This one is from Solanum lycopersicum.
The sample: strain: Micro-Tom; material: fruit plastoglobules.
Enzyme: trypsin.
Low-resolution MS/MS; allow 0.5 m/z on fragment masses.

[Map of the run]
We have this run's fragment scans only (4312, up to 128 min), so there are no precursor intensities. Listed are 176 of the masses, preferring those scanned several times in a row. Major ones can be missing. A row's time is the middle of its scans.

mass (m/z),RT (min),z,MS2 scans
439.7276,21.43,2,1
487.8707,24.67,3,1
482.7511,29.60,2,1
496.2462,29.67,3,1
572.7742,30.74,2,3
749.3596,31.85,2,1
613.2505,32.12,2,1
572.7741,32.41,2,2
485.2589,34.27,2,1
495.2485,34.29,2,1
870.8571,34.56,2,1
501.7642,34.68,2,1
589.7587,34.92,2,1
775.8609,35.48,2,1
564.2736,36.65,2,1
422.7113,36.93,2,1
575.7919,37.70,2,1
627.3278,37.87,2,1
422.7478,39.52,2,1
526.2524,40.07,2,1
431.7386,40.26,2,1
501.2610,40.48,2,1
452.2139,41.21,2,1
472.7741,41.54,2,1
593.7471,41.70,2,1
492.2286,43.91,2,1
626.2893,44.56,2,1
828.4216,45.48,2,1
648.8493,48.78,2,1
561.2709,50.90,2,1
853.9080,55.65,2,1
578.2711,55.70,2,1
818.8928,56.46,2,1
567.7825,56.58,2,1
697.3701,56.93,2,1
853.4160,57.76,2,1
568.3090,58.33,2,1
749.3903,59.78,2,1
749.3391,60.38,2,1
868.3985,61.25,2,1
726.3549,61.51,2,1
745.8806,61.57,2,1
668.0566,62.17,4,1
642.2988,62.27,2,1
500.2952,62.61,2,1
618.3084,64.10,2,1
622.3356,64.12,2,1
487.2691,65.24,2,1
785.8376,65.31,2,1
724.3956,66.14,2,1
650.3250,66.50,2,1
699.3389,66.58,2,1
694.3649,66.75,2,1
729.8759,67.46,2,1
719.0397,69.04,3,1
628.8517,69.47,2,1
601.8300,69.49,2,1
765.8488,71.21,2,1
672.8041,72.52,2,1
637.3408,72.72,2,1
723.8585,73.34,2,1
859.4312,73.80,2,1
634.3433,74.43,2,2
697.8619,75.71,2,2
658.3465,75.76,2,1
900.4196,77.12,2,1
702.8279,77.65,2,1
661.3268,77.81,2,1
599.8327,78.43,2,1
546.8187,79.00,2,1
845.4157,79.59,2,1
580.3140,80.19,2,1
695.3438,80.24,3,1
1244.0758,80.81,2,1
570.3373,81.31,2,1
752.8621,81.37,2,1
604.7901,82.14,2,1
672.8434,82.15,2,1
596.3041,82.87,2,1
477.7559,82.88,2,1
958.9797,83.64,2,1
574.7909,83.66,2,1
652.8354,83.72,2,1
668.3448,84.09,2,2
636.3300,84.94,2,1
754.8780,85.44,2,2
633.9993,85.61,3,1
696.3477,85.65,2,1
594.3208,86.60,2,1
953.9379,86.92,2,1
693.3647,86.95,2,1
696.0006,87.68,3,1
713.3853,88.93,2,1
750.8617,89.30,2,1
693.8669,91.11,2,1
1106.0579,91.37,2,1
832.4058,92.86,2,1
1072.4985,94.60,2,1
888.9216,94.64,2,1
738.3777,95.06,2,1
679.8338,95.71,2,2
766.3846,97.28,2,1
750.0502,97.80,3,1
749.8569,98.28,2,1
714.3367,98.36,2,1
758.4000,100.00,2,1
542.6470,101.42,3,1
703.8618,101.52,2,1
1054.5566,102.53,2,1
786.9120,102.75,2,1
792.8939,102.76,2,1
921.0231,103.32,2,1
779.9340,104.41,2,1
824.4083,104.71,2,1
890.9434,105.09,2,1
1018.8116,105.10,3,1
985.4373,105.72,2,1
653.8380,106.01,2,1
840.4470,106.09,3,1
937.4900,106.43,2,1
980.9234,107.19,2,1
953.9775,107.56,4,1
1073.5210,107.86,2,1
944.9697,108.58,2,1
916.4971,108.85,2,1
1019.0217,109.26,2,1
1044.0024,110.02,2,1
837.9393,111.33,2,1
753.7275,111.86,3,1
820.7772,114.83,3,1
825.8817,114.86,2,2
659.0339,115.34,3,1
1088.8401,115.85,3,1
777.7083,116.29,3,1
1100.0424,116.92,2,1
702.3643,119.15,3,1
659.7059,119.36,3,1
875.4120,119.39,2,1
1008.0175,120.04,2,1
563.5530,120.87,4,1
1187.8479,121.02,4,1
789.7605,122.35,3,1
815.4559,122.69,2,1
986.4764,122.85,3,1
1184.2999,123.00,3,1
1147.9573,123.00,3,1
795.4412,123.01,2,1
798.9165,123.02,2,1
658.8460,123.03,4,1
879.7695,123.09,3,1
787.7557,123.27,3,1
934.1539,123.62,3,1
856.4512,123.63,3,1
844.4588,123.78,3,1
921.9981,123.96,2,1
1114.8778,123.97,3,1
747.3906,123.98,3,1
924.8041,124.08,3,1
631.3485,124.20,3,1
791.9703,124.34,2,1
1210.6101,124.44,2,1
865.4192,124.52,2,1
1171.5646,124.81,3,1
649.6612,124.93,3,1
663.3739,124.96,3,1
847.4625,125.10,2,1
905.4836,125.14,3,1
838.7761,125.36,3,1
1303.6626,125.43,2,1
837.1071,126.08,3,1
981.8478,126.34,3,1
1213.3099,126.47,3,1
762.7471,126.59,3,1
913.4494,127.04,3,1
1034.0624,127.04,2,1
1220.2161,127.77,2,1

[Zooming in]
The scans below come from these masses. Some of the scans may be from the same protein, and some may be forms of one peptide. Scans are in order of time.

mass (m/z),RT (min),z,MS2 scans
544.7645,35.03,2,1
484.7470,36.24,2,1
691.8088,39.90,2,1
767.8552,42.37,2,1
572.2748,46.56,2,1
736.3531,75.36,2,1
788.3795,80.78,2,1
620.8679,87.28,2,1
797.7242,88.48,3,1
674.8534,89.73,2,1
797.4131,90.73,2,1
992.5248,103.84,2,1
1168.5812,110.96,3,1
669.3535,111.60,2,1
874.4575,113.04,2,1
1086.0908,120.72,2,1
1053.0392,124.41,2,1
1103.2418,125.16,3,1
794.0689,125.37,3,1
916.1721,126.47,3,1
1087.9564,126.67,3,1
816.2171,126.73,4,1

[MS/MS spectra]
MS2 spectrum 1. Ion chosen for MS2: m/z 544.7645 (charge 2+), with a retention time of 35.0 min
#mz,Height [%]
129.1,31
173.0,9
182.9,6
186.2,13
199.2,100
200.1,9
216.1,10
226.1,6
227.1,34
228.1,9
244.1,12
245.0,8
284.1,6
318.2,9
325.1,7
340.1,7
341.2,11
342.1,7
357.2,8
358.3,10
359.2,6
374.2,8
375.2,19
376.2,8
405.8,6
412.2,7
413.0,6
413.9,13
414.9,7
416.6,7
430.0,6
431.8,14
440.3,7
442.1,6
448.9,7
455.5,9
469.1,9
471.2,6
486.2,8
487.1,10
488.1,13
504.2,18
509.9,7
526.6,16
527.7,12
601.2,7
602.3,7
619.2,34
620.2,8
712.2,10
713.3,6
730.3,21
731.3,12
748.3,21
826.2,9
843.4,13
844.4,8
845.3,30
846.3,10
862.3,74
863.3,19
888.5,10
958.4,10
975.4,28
Hits: {"ILNEDEGKGN": 0.99}
Source protein: UDP-glucuronate decarboxylase (A0A3Q7IP63)
Annotation: 173.0 is y2-NH3 | 199.2 is a2 | 227.1 is b2 | 318.2 is y3 | 341.2 is b3 | 357.2 is y4-H2O | 375.2 is y4 | 431.8 is y8^2 | 486.2 is y5-H2O | 488.1 is y9^2 | 504.2 is y5 | 601.2 is y6-H2O | 602.3 is y6-NH3 | 619.2 is y6 | 620.2 is y6 isotope | 748.3 is y7 | 845.3 is y8-NH3 | 846.3 is y8-NH3 isotope | 862.3 is y8 | 863.3 is y8 isotope | 958.4 is y9-NH3 | 975.4 is y9

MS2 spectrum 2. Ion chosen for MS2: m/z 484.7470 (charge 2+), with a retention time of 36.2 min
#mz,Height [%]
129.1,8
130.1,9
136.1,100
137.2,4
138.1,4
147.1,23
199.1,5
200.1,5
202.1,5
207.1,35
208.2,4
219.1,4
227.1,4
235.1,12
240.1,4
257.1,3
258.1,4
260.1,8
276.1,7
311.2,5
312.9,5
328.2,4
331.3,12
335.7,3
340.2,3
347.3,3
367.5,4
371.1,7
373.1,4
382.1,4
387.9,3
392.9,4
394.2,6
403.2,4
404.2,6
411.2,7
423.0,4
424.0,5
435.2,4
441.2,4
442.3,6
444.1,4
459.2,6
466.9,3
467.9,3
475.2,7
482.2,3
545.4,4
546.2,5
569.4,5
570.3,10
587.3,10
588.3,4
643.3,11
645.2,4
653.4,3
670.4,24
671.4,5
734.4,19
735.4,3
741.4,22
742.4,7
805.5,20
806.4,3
Hits: {"YAM(+15.99)QQALK": 0.99}
Source protein: Protein TIC 40, chloroplastic (LOC101251351, A0A3Q7JKM5)
Annotation: 129.1 is y1-H2O | 130.1 is y1-NH3 | 147.1 is y1 | 207.1 is a2 | 235.1 is b2 | 260.1 is y2 | 331.3 is y3 | 382.1 is b3 | 442.3 is y4-NH3 | 459.2 is y4 | 482.2 is a4 | 569.4 is y5-H2O | 570.3 is y5-NH3 | 587.3 is y5 | 588.3 is y5 isotope | 734.4 is y6 | 735.4 is y6 isotope | 805.5 is y7 | 806.4 is y7 isotope

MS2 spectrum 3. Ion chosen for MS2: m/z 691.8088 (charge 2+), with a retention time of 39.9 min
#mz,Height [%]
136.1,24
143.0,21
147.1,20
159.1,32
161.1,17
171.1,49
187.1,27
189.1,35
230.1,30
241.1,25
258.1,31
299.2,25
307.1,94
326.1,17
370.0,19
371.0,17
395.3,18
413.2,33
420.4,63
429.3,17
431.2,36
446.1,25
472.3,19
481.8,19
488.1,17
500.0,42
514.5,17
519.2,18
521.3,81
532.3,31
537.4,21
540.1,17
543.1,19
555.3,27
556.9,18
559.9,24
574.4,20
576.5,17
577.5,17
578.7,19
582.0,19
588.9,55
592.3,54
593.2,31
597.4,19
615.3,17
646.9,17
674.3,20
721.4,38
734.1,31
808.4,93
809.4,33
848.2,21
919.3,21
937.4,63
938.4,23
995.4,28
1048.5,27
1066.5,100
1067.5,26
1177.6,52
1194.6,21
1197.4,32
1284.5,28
Hits: {"STQEESEATLC(+57.02)K": 0.99}
Source protein: Methyltransferase (LOC101247648, A0A3Q7ETP3)
Annotation: 147.1 is y1 | 161.1 is a2 | 171.1 is b2-H2O | 189.1 is b2 | 299.2 is b3-H2O | 307.1 is y2 | 420.4 is y3 | 429.3 is b4-NH3 | 446.1 is b4 | 521.3 is y4 | 574.4 is y5-H2O | 592.3 is y5 | 721.4 is y6 | 808.4 is y7 | 809.4 is y7 isotope | 937.4 is y8 | 938.4 is y8 isotope | 1048.5 is y9-H2O or a10 | 1066.5 is y9 | 1067.5 is y9 isotope | 1194.6 is y10

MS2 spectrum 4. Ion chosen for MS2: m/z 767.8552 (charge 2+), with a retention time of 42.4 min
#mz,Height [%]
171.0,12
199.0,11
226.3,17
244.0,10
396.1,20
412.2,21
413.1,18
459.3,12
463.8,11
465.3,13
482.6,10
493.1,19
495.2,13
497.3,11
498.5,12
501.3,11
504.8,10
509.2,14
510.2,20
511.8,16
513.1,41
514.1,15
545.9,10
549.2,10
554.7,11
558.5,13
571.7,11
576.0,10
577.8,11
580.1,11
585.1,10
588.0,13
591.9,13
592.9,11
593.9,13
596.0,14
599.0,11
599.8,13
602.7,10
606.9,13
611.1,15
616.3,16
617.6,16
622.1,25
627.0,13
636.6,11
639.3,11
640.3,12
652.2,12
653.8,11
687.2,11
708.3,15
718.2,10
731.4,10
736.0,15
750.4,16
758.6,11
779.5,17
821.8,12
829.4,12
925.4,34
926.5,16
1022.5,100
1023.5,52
Hits: {"TPQADPPPDGEDAPK": 0.90}
Source protein: Temperature-induced lipocalin (TIL', Q38JE1)
Annotation: 171.0 is a2 | 199.0 is b2 | 244.0 is y2 | 412.2 is y4-H2O | 495.2 is b5-H2O | 511.8 is y10^2 | 513.1 is b5 | 514.1 is b5 isotope | 616.3 is y6 | 731.4 is y7 | 925.4 is y9 | 926.5 is y9 isotope | 1022.5 is y10 | 1023.5 is y10 isotope

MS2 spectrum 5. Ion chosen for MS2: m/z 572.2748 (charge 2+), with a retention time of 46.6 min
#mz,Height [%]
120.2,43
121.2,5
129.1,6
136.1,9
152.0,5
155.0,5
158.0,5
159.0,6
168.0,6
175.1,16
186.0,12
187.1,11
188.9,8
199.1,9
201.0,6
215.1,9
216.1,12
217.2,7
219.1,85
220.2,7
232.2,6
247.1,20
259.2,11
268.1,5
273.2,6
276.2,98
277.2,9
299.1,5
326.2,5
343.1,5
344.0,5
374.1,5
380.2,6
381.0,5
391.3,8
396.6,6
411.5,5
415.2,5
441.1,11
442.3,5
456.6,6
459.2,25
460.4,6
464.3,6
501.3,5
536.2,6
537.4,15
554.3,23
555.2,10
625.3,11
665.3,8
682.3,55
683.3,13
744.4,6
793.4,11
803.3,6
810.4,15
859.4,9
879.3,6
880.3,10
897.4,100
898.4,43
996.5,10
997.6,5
Hits: {"FVSQGAYDTR": 0.99}
Source protein: Vacuolar proton pump subunit B (LOC101244132, A0A3Q7IIS5)
Annotation: 136.1 is imm(Y) | 158.0 is y1-NH3 | 175.1 is y1 | 219.1 is a2 | 247.1 is b2 | 259.2 is y2-NH3 | 276.2 is y2 | 374.1 is y3-NH3 | 391.3 is y3 | 501.3 is b5-H2O | 536.2 is y4-H2O | 554.3 is y4 | 555.2 is y4 isotope | 625.3 is y5 | 665.3 is y6-NH3 | 682.3 is y6 | 683.3 is y6 isotope | 793.4 is y7-NH3 | 810.4 is y7 | 879.3 is y8-H2O | 880.3 is y8-NH3 | 897.4 is y8 | 898.4 is y8 isotope | 996.5 is y9 | 997.6 is y9 isotope

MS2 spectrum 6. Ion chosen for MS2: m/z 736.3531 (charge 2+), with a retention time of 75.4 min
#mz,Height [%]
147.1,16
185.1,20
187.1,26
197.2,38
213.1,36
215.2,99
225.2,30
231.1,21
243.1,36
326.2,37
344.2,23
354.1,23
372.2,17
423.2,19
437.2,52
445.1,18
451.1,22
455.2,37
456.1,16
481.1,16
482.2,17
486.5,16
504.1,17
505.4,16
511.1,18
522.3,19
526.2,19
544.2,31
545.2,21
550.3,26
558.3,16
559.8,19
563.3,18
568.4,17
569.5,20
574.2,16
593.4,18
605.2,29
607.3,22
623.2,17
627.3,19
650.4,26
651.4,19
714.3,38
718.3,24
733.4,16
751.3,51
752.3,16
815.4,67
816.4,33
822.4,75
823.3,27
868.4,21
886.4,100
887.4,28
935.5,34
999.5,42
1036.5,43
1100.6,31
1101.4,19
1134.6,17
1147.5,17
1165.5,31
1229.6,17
Hits: {"ELETLATSGM(+15.99)FEK": 0.99}
Source protein: Uncharacterized protein (A0A3Q7HX94)
Annotation: 147.1 is y1 | 215.2 is a2 | 225.2 is b2-H2O | 243.1 is b2 | 344.2 is a3 | 354.1 is b3-H2O | 372.2 is b3 | 423.2 is y3 | 455.2 is b4-H2O | 558.3 is a5 | 568.4 is b5-H2O | 627.3 is y5 | 714.3 is y6 | 815.4 is y7 | 816.4 is y7 isotope | 868.4 is y8-H2O | 886.4 is y8 | 887.4 is y8 isotope | 999.5 is y9 | 1100.6 is y10 | 1101.4 is y10 isotope | 1229.6 is y11

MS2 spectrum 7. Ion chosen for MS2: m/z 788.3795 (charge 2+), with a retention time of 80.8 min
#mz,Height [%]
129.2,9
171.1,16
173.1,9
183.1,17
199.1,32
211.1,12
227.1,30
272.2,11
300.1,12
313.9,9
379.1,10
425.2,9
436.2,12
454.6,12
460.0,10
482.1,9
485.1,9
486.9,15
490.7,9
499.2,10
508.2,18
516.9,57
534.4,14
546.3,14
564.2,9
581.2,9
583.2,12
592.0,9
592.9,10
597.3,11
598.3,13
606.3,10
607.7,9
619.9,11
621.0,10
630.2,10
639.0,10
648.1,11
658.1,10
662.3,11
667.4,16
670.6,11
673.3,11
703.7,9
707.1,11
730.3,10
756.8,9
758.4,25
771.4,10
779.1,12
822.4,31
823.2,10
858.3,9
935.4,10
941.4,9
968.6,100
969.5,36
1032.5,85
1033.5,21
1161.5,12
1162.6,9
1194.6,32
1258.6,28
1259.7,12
Hits: {"ESTPEPLC(+57.02)QVM(+15.99)LR": 0.99}
Source protein: Lactoylglutathione lyase (LOC101251054, A0A3Q7FS97)
Annotation: 199.1 is b2-H2O | 300.1 is b3-H2O | 516.9 is y8^2 | 534.4 is y4 | 662.3 is y5 | 822.4 is y6 | 935.4 is y7 | 1032.5 is y8 | 1033.5 is y8 isotope | 1161.5 is y9 | 1162.6 is y9 isotope | 1258.6 is y10 | 1259.7 is y10 isotope

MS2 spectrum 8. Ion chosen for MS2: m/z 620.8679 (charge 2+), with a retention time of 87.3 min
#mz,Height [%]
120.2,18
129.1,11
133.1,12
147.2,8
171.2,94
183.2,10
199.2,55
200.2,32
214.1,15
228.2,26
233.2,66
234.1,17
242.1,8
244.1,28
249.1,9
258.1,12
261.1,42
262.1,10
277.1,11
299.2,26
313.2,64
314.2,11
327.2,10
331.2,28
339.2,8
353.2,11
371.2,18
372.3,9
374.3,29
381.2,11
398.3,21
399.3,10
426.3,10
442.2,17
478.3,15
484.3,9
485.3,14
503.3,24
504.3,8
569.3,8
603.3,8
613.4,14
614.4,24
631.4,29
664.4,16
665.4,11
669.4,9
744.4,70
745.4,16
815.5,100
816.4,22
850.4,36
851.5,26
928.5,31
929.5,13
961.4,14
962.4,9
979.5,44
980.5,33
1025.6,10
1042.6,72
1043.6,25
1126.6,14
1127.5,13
Hits: {"VVNLAIQELGGK": 0.99}
Source protein: Lactoylglutathione lyase (LOC101251054, A0A3Q7FS97)
Annotation: 129.1 is y1-H2O | 147.2 is y1 | 171.2 is a2 | 199.2 is b2 | 244.1 is y3-NH3 | 261.1 is y3 | 313.2 is b3 | 374.3 is y4 | 398.3 is a4 | 426.3 is b4 | 485.3 is y5-H2O | 503.3 is y5 | 504.3 is y5 isotope | 613.4 is y6-H2O | 614.4 is y6-NH3 | 631.4 is y6 | 744.4 is y7 | 745.4 is y7 isotope | 815.5 is y8 | 816.4 is y8 isotope | 850.4 is b8-NH3 | 928.5 is y9 | 929.5 is y9 isotope | 1025.6 is y10-NH3 | 1042.6 is y10 | 1043.6 is y10 isotope

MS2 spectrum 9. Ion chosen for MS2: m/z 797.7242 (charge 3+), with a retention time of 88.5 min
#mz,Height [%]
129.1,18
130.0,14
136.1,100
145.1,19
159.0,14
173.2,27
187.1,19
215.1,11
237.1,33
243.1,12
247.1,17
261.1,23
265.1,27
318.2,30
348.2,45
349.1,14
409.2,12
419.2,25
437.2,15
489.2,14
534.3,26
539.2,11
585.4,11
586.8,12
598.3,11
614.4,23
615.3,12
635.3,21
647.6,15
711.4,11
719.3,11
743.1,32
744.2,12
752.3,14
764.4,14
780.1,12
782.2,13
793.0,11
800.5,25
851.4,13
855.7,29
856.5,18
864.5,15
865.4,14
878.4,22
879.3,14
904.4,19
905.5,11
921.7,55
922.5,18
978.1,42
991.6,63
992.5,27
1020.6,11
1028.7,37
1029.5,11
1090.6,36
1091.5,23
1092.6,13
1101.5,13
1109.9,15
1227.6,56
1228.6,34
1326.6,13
Hits: {"ATYTLNQDGTVHVLNETWSGGK": 0.99}
Source protein: Temperature-induced lipocalin (TIL', Q38JE1)
Annotation: 129.1 is y1-H2O | 136.1 is imm(Y) | 145.1 is a2 | 159.0 is imm(W) | 173.2 is b2 | 187.1 is y2-NH3 | 243.1 is y3-H2O | 261.1 is y3 | 318.2 is b3-H2O or y6^2 | 348.2 is y4 | 409.2 is a4 | 419.2 is b4-H2O | 437.2 is b4 | 534.3 is y5 | 614.4 is y11^2 | 635.3 is y6 | 743.1 is y14^2 | 764.4 is y7 | 800.5 is y15^2 | 864.5 is y16^2 | 878.4 is y8 | 879.3 is y8 isotope | 921.7 is y17^2 | 978.1 is y18^2 | 991.6 is y9 | 992.5 is y9 isotope | 1028.7 is y19^2 | 1090.6 is y10 | 1091.5 is y10 isotope | 1227.6 is y11 | 1228.6 is y11 isotope | 1326.6 is y12

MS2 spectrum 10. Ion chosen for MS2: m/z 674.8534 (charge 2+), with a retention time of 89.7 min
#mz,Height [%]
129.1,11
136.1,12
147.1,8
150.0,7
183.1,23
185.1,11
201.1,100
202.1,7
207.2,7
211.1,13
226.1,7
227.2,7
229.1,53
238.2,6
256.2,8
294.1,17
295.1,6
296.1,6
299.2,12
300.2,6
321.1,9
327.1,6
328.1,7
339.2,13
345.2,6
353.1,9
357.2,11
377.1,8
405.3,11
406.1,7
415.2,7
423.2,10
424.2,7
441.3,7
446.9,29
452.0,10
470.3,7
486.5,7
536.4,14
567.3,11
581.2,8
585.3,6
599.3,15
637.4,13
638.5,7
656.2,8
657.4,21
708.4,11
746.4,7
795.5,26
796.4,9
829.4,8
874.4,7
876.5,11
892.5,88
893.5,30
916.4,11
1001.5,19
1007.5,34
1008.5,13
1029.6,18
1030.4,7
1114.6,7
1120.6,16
Hits: {"EVIDPSATIEFK": 0.99}
Source protein: UDP-glucuronate decarboxylase (A0A3Q7IP63)
Annotation: 129.1 is y1-H2O | 147.1 is y1 | 201.1 is a2 | 211.1 is b2-H2O | 229.1 is b2 | 294.1 is y2 | 405.3 is y3-H2O | 423.2 is y3 | 446.9 is y8^2 | 536.4 is y4 | 637.4 is y5 | 638.5 is y5 isotope | 708.4 is y6 | 795.5 is y7 | 796.4 is y7 isotope | 892.5 is y8 | 893.5 is y8 isotope | 1007.5 is y9 | 1008.5 is y9 isotope | 1120.6 is y10

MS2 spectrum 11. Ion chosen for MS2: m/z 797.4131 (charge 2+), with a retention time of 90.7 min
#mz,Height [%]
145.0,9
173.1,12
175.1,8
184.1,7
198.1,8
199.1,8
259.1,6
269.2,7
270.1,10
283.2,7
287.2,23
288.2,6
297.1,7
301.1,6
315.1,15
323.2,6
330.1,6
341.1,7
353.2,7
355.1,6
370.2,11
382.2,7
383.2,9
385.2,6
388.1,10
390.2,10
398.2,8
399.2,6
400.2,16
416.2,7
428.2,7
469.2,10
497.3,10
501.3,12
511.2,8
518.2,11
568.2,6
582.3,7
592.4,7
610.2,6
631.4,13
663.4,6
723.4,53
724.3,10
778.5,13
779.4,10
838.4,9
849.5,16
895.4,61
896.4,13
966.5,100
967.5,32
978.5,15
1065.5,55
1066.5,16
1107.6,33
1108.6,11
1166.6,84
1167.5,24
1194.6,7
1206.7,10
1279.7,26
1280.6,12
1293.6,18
Hits: {"TAQSVEEAFIQTAAK": 0.99}
Source protein: Uncharacterized protein (A0A3Q7FZW8)
Annotation: 145.0 is a2 | 173.1 is b2 | 283.2 is b3-H2O | 301.1 is b3 | 370.2 is b4-H2O | 388.1 is b4 | 390.2 is y4 | 416.2 is y8-H2O^2 | 469.2 is b5-H2O | 501.3 is y5-NH3 | 518.2 is y5 | 631.4 is y6 | 778.5 is y7 | 849.5 is y8 | 978.5 is y9 | 1107.6 is y10 | 1108.6 is y10 isotope | 1206.7 is y11 | 1293.6 is y12

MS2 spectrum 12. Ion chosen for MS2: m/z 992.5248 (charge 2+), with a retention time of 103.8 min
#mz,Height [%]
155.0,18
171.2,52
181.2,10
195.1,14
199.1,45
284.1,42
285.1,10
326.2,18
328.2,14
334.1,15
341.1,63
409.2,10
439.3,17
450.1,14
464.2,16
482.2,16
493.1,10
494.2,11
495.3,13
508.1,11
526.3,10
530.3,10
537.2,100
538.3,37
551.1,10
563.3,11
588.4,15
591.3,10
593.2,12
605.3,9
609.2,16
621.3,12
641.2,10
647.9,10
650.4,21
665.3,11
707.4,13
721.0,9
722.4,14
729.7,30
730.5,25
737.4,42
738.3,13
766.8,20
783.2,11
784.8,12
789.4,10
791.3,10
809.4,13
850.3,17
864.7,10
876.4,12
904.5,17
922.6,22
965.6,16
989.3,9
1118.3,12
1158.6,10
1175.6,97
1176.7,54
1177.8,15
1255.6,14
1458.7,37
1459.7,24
Hits: {"VVEPTPGEPLDISIPVHGQ": 0.99}
Source protein: Metallo-beta-lactamase domain-containing protein (A0A3Q7GEA3)
Annotation: 171.2 is a2 | 181.2 is b2-H2O | 199.1 is b2 | 328.2 is b3 | 341.1 is y3 | 526.3 is b5 | 537.2 is y5 | 538.3 is y5 isotope | 588.4 is y11^2 | 605.3 is b6-H2O | 650.4 is y6 | 737.4 is y7 | 738.3 is y7 isotope | 791.3 is b8-H2O | 809.4 is b8 | 850.3 is y8 | 965.6 is y9 | 1158.6 is y11-NH3 | 1175.6 is y11 | 1176.7 is y11 isotope | 1458.7 is y14 | 1459.7 is y14 isotope

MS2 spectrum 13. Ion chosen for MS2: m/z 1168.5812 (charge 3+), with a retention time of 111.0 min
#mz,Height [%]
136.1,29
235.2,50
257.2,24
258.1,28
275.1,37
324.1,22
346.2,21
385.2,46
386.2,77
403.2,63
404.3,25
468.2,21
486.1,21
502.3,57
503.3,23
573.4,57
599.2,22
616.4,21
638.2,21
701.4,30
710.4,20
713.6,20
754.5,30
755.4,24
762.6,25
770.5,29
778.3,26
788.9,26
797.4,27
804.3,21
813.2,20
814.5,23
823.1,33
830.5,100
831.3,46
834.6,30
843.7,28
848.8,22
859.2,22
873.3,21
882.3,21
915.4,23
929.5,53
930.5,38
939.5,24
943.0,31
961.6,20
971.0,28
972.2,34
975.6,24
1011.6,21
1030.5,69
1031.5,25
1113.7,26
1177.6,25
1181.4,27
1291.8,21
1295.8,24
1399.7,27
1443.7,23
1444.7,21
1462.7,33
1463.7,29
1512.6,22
Hits: not identified

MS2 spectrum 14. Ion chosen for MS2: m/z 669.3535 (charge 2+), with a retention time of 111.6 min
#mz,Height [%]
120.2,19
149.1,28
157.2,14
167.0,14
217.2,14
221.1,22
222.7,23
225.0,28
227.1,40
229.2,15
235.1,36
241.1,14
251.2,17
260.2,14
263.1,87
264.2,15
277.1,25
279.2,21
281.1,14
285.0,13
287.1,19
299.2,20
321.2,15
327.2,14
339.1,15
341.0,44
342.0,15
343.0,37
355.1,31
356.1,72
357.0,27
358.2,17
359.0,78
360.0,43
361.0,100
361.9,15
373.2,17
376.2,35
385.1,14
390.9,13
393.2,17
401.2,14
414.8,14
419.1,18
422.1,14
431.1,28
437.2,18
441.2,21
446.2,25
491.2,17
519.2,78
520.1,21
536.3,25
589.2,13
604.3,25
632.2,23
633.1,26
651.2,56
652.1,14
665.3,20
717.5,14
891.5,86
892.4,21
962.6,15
Hits: {"FDLAPEEYILK": 0.99}
Source protein: Aspartic proteinase (A0A3Q7F5Y3)
Annotation: 235.1 is a2 | 260.2 is y2 | 263.1 is b2 | 373.2 is y3 | 376.2 is b3 | 536.3 is y4 | 665.3 is y5 | 891.5 is y7 | 892.4 is y7 isotope | 962.6 is y8

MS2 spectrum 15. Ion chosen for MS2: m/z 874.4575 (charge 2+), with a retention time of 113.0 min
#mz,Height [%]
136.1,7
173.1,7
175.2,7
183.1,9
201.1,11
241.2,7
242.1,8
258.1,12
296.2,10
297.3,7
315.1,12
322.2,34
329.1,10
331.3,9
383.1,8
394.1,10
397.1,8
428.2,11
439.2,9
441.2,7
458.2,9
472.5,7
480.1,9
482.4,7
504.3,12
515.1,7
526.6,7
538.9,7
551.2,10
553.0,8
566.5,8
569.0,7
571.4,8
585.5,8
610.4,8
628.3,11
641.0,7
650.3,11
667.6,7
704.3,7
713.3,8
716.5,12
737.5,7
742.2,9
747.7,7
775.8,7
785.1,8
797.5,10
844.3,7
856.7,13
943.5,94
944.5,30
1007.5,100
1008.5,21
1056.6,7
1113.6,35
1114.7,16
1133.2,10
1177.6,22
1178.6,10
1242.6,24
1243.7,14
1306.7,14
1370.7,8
Hits: {"ISLQEGLPLM(+15.99)VNDFR": 0.99}
Source protein: a variant or close relative of UDP-glucuronate decarboxylase (A0A3Q7IP63)
Annotation: 173.1 is a2 | 175.2 is y1 | 183.1 is b2-H2O | 201.1 is b2 | 296.2 is b3-H2O | 322.2 is y2 | 504.3 is y8^2 | 551.2 is y4 | 571.4 is b5 | 610.4 is b6-H2O | 628.3 is b6 | 650.3 is y5 | 797.5 is y6 | 1007.5 is y8 | 1008.5 is y8 isotope | 1177.6 is y10 | 1178.6 is y10 isotope | 1306.7 is y11

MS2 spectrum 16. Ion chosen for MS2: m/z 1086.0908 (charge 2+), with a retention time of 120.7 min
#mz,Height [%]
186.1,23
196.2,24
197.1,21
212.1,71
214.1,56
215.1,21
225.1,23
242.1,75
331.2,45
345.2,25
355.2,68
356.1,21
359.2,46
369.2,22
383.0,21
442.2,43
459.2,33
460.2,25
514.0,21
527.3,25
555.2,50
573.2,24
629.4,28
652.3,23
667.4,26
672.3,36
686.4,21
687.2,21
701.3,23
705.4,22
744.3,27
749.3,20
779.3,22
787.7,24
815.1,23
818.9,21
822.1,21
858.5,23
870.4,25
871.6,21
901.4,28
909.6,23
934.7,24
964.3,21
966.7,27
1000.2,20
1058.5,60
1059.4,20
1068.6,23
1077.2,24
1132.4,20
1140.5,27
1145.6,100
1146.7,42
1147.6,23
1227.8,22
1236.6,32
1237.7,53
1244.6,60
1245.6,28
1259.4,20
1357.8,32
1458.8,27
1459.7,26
Hits: {"QLLPNFTLVSGQEDAVQLAK": 0.98}
Source protein: Metallo-beta-lactamase domain-containing protein (A0A3Q7GEA3)
Annotation: 214.1 is a2 | 225.1 is b2-NH3 | 242.1 is b2 | 331.2 is y3 | 355.2 is b3 | 356.1 is b3 isotope | 459.2 is y4 | 573.2 is y11^2 | 629.4 is y6 | 744.3 is y7 | 909.6 is b8-H2O | 1058.5 is y10 | 1059.4 is y10 isotope | 1077.2 is prec-H2O^2 | 1145.6 is y11 | 1146.7 is y11 isotope | 1244.6 is y12 | 1245.6 is y12 isotope | 1357.8 is y13 | 1458.8 is y14 | 1459.7 is y14 isotope

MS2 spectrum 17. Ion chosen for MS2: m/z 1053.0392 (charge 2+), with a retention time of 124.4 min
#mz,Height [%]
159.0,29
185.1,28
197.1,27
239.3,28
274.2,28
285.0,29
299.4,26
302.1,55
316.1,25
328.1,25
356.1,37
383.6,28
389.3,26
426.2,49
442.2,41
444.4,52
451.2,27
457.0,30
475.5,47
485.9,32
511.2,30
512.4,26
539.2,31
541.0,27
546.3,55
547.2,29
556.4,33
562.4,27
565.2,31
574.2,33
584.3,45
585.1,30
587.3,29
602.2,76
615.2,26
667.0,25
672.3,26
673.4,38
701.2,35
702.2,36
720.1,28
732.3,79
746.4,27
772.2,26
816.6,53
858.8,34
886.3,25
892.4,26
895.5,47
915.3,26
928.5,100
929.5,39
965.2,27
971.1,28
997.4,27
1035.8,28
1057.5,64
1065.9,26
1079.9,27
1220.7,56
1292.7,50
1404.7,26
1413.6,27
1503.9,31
Hits: {"DWSNVVIAYEPVWAIGTGK": 0.99}
Source protein: Triosephosphate isomerase, cytosolic (LOC101260332, A0A3Q7FZI5)
Annotation: 159.0 is imm(W) | 285.0 is b2-NH3 | 302.1 is b2 | 546.3 is y6 | 574.2 is a5 | 602.2 is b5 | 701.2 is b6 | 732.3 is y7 | 858.8 is y16^2 | 928.5 is y9 | 929.5 is y9 isotope | 1057.5 is y10 | 1220.7 is y11 | 1404.7 is y13 | 1503.9 is y14

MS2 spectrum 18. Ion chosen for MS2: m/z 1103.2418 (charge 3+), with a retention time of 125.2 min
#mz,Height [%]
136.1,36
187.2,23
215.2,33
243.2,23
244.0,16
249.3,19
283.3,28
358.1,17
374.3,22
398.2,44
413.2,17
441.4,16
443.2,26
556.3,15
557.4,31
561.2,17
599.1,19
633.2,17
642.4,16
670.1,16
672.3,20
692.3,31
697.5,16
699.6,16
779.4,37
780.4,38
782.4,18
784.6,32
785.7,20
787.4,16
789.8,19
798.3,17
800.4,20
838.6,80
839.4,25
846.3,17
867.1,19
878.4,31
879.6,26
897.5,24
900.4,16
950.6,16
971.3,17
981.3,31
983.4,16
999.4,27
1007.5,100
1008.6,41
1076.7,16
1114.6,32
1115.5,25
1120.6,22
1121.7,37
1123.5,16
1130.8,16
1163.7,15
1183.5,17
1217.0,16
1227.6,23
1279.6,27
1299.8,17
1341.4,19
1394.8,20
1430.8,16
Hits: {"TLLDPLFTNVIYLEPGQDSAIEVSNGFQVK": 0.90}
Source protein: Metallo-beta-lactamase domain-containing protein (A0A3Q7GEA3)
Annotation: 136.1 is imm(Y) | 187.2 is a2 | 215.2 is b2 | 374.3 is y3 | 443.2 is b4 | 692.3 is y6 | 697.5 is y13^2 | 779.4 is y7 | 782.4 is b7-H2O | 789.8 is y15^2 | 800.4 is b7 | 838.6 is y16^2 | 878.4 is y8 | 950.6 is y18-H2O^2 | 1007.5 is y9 | 1008.6 is y9 isotope | 1114.6 is b10 | 1115.5 is b10 isotope | 1120.6 is y10 | 1227.6 is b11 | 1299.8 is b24-H2O^2

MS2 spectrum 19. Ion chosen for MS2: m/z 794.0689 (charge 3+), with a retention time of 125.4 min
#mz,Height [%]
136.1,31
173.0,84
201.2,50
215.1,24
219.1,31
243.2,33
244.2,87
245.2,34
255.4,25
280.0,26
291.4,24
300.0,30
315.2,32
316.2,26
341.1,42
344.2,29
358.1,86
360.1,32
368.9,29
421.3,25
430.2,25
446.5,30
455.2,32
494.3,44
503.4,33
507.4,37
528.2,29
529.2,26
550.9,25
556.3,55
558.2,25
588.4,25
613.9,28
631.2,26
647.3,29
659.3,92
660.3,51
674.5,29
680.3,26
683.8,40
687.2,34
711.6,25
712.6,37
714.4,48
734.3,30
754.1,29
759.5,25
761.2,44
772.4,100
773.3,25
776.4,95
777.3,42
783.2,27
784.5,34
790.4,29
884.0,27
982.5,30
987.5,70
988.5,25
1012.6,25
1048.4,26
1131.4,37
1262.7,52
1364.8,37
Hits: {"TVVQQYGQTIMDMLLTEANPK": 0.99}
Source protein: Aspartic proteinase (A0A3Q7F5Y3)
Annotation: 136.1 is imm(Y) | 173.0 is a2 | 201.2 is b2 | 244.2 is y2 | 280.0 is y5^2 | 300.0 is b3 | 358.1 is y3 | 550.9 is b10-H2O^2 | 556.3 is b5 | 558.2 is y5 | 659.3 is y6 | 660.3 is y6 isotope | 772.4 is y7 | 773.3 is y7 isotope | 776.4 is b7 | 777.3 is b7 isotope | 987.5 is b9-H2O | 1131.4 is y10 | 1262.7 is y11 | 1364.8 is b12

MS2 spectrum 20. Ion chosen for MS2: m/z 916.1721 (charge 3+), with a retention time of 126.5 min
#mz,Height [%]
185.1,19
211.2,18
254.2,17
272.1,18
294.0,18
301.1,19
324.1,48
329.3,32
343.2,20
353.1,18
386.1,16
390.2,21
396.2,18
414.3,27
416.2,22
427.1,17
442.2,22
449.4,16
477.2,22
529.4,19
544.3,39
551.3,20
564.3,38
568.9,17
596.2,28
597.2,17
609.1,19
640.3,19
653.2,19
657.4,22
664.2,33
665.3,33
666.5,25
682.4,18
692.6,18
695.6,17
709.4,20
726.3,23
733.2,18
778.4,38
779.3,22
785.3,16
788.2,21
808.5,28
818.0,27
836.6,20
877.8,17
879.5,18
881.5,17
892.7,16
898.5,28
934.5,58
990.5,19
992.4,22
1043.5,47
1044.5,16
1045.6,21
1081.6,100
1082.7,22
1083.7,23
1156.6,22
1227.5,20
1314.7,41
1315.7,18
Hits: {"IASAVPIISNAIVTDSIFGVLTSSTGGR": 0.90}
Source protein: Uncharacterized protein (LOC101267791, A0A3Q7GJI9)
Annotation: 185.1 is b2 | 254.2 is b3-H2O | 272.1 is b3 or y3-NH3 | 343.2 is b4 | 390.2 is y4 | 442.2 is b5 | 477.2 is y5 | 564.3 is y6 | 665.3 is y7 | 778.4 is y8 | 779.3 is y8 isotope | 934.5 is y10 | 1081.6 is y11 | 1082.7 is y11 isotope

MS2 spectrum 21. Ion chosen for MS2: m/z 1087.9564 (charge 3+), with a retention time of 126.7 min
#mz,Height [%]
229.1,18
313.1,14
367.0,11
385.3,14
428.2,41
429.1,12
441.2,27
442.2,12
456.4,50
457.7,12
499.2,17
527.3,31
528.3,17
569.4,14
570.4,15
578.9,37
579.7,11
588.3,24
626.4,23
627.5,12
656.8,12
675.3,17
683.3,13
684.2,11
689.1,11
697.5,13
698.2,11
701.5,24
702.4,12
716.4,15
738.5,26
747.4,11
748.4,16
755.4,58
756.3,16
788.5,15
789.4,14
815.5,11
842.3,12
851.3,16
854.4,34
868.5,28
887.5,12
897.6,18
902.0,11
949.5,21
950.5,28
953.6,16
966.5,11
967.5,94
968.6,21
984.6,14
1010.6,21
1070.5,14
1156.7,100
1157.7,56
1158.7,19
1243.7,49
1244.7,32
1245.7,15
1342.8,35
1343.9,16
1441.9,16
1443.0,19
Hits: {"IVATLNAGQVPSQDVVEVVVSPPFVFLPLVK": 0.90}
Source protein: Triosephosphate isomerase, cytosolic (LOC101260332, A0A3Q7FZI5)
Annotation: 229.1 is y2-NH3 or y4^2 | 385.3 is b4 | 456.4 is y4 | 569.4 is y5 | 578.9 is y10^2 | 683.3 is b7 | 716.4 is y6 | 738.5 is b15-H2O^2 | 747.4 is b15^2 | 815.5 is y7 | 868.5 is b9 | 902.0 is b18-H2O^2 | 949.5 is b10-H2O | 950.5 is b10-NH3 | 967.5 is b10 | 968.6 is b10 isotope | 1156.7 is y10 | 1157.7 is y10 isotope | 1243.7 is y11 | 1244.7 is y11 isotope | 1342.8 is y12 | 1343.9 is y12 isotope | 1441.9 is y13

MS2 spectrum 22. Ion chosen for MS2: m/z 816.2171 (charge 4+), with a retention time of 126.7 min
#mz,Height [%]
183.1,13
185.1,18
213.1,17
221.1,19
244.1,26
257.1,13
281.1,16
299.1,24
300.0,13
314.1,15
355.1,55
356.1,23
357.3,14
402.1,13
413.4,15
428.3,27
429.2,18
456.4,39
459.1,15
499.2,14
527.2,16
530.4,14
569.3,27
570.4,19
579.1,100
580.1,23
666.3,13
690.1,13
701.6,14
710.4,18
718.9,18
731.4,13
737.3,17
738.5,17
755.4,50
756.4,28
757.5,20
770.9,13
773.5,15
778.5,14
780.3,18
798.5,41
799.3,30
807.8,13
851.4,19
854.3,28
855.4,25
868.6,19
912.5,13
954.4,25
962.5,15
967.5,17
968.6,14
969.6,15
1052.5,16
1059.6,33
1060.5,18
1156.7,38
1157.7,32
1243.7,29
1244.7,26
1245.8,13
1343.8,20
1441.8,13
The same neutral mass as scan 21, at another charge and at about the same time. Shared peaks include that scan's b9, b10, y4, y5, y10, y10^2, y11 and y13.
Hits: {"IVATLNAGQVPSQDVVEVVVSPPFVFLPLVK": 0.90}
Source protein: Triosephosphate isomerase, cytosolic (LOC101260332, A0A3Q7FZI5)
Annotation: 185.1 is a2 | 213.1 is b2 | 456.4 is y4 | 530.4 is y9^2 | 569.3 is y5 | 579.1 is y10^2 | 666.3 is b7-NH3 | 738.5 is b15-H2O^2 | 798.5 is y7-NH3 | 868.6 is b9 | 962.5 is y8 | 967.5 is b10 | 1059.6 is y9 | 1060.5 is y9 isotope | 1156.7 is y10 | 1157.7 is y10 isotope | 1243.7 is y11 | 1244.7 is y11 isotope | 1441.8 is y13

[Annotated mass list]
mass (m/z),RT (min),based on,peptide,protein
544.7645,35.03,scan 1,ILNEDEGKGN,UDP-glucuronate decarboxylase (A0A3Q7IP63)
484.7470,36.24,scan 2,YAM(+15.99)QQALK,"Protein TIC 40, chloroplastic (A0A3Q7JKM5)"
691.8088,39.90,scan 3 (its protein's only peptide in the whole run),STQEESEATLC(+57.02)K,Methyltransferase (A0A3Q7ETP3) (rests on one peptide)
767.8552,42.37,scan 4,TPQADPPPDGEDAPK,TIL'
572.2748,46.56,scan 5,FVSQGAYDTR,Vacuolar proton pump subunit B (A0A3Q7IIS5)
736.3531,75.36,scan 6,ELETLATSGM(+15.99)FEK,Uncharacterized protein (A0A3Q7HX94)
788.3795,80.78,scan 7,ESTPEPLC(+57.02)QVM(+15.99)LR,Lactoylglutathione lyase (A0A3Q7FS97)
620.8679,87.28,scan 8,VVNLAIQELGGK,Lactoylglutathione lyase (A0A3Q7FS97)
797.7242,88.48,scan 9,ATYTLNQDGTVHVLNETWSGGK,TIL'
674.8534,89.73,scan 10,EVIDPSATIEFK,UDP-glucuronate decarboxylase (A0A3Q7IP63)
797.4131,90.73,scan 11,TAQSVEEAFIQTAAK,Uncharacterized protein (A0A3Q7FZW8)
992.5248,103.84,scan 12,VVEPTPGEPLDISIPVHGQ,Metallo-beta-lactamase domain-containing protein (A0A3Q7GEA3)
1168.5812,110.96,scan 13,unlabelled,-
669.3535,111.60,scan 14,FDLAPEEYILK,Aspartic proteinase (A0A3Q7F5Y3)
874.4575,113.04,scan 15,ISLQEGLPLM(+15.99)VNDFR,a variant or close relative of UDP-glucuronate decarboxylase (A0A3Q7IP63)
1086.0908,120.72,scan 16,QLLPNFTLVSGQEDAVQLAK,Metallo-beta-lactamase domain-containing protein (A0A3Q7GEA3)
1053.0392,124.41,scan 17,DWSNVVIAYEPVWAIGTGK,"Triosephosphate isomerase, cytosolic (A0A3Q7FZI5)"
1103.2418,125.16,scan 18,TLLDPLFTNVIYLEPGQDSAIEVSNGFQVK,Metallo-beta-lactamase domain-containing protein (A0A3Q7GEA3)
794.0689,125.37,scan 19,TVVQQYGQTIMDMLLTEANPK,Aspartic proteinase (A0A3Q7F5Y3)
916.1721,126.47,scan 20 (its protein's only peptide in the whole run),IASAVPIISNAIVTDSIFGVLTSSTGGR,Uncharacterized protein (A0A3Q7GJI9) (rests on one peptide)
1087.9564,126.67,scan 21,IVATLNAGQVPSQDVVEVVVSPPFVFLPLVK,"Triosephosphate isomerase, cytosolic (A0A3Q7FZI5)"
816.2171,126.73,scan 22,IVATLNAGQVPSQDVVEVVVSPPFVFLPLVK,"Triosephosphate isomerase, cytosolic (A0A3Q7FZI5)"

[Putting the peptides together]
- Scans 1, 10 and 15: 3 peptides of UDP-glucuronate decarboxylase (A0A3Q7IP63) or of its close relatives.
- Scans 4 and 9: 2 peptides of Temperature-induced lipocalin (TIL', Q38JE1). These scans cover residues 41-62 and 157-171 of its 185 residues.
- Scans 7 and 8: 2 peptides of Lactoylglutathione lyase (LOC101251054, A0A3Q7FS97). These scans cover residues 149-161 and 240-251 of its 293 residues.
- Scans 12, 16 and 18: 3 peptides of Metallo-beta-lactamase domain-containing protein (A0A3Q7GEA3). These scans cover residues 165-194, 253-272 and 319-337 of its 337 residues.
- Scans 14 and 19: 2 peptides of Aspartic proteinase (A0A3Q7F5Y3). These scans cover residues 352-372 and 475-485 of its 538 residues.
- Scans 17, 21 and 22: 2 peptides of Triosephosphate isomerase, cytosolic (LOC101260332, A0A3Q7FZI5). These scans cover residues 23-53 and 157-175 of its 254 residues.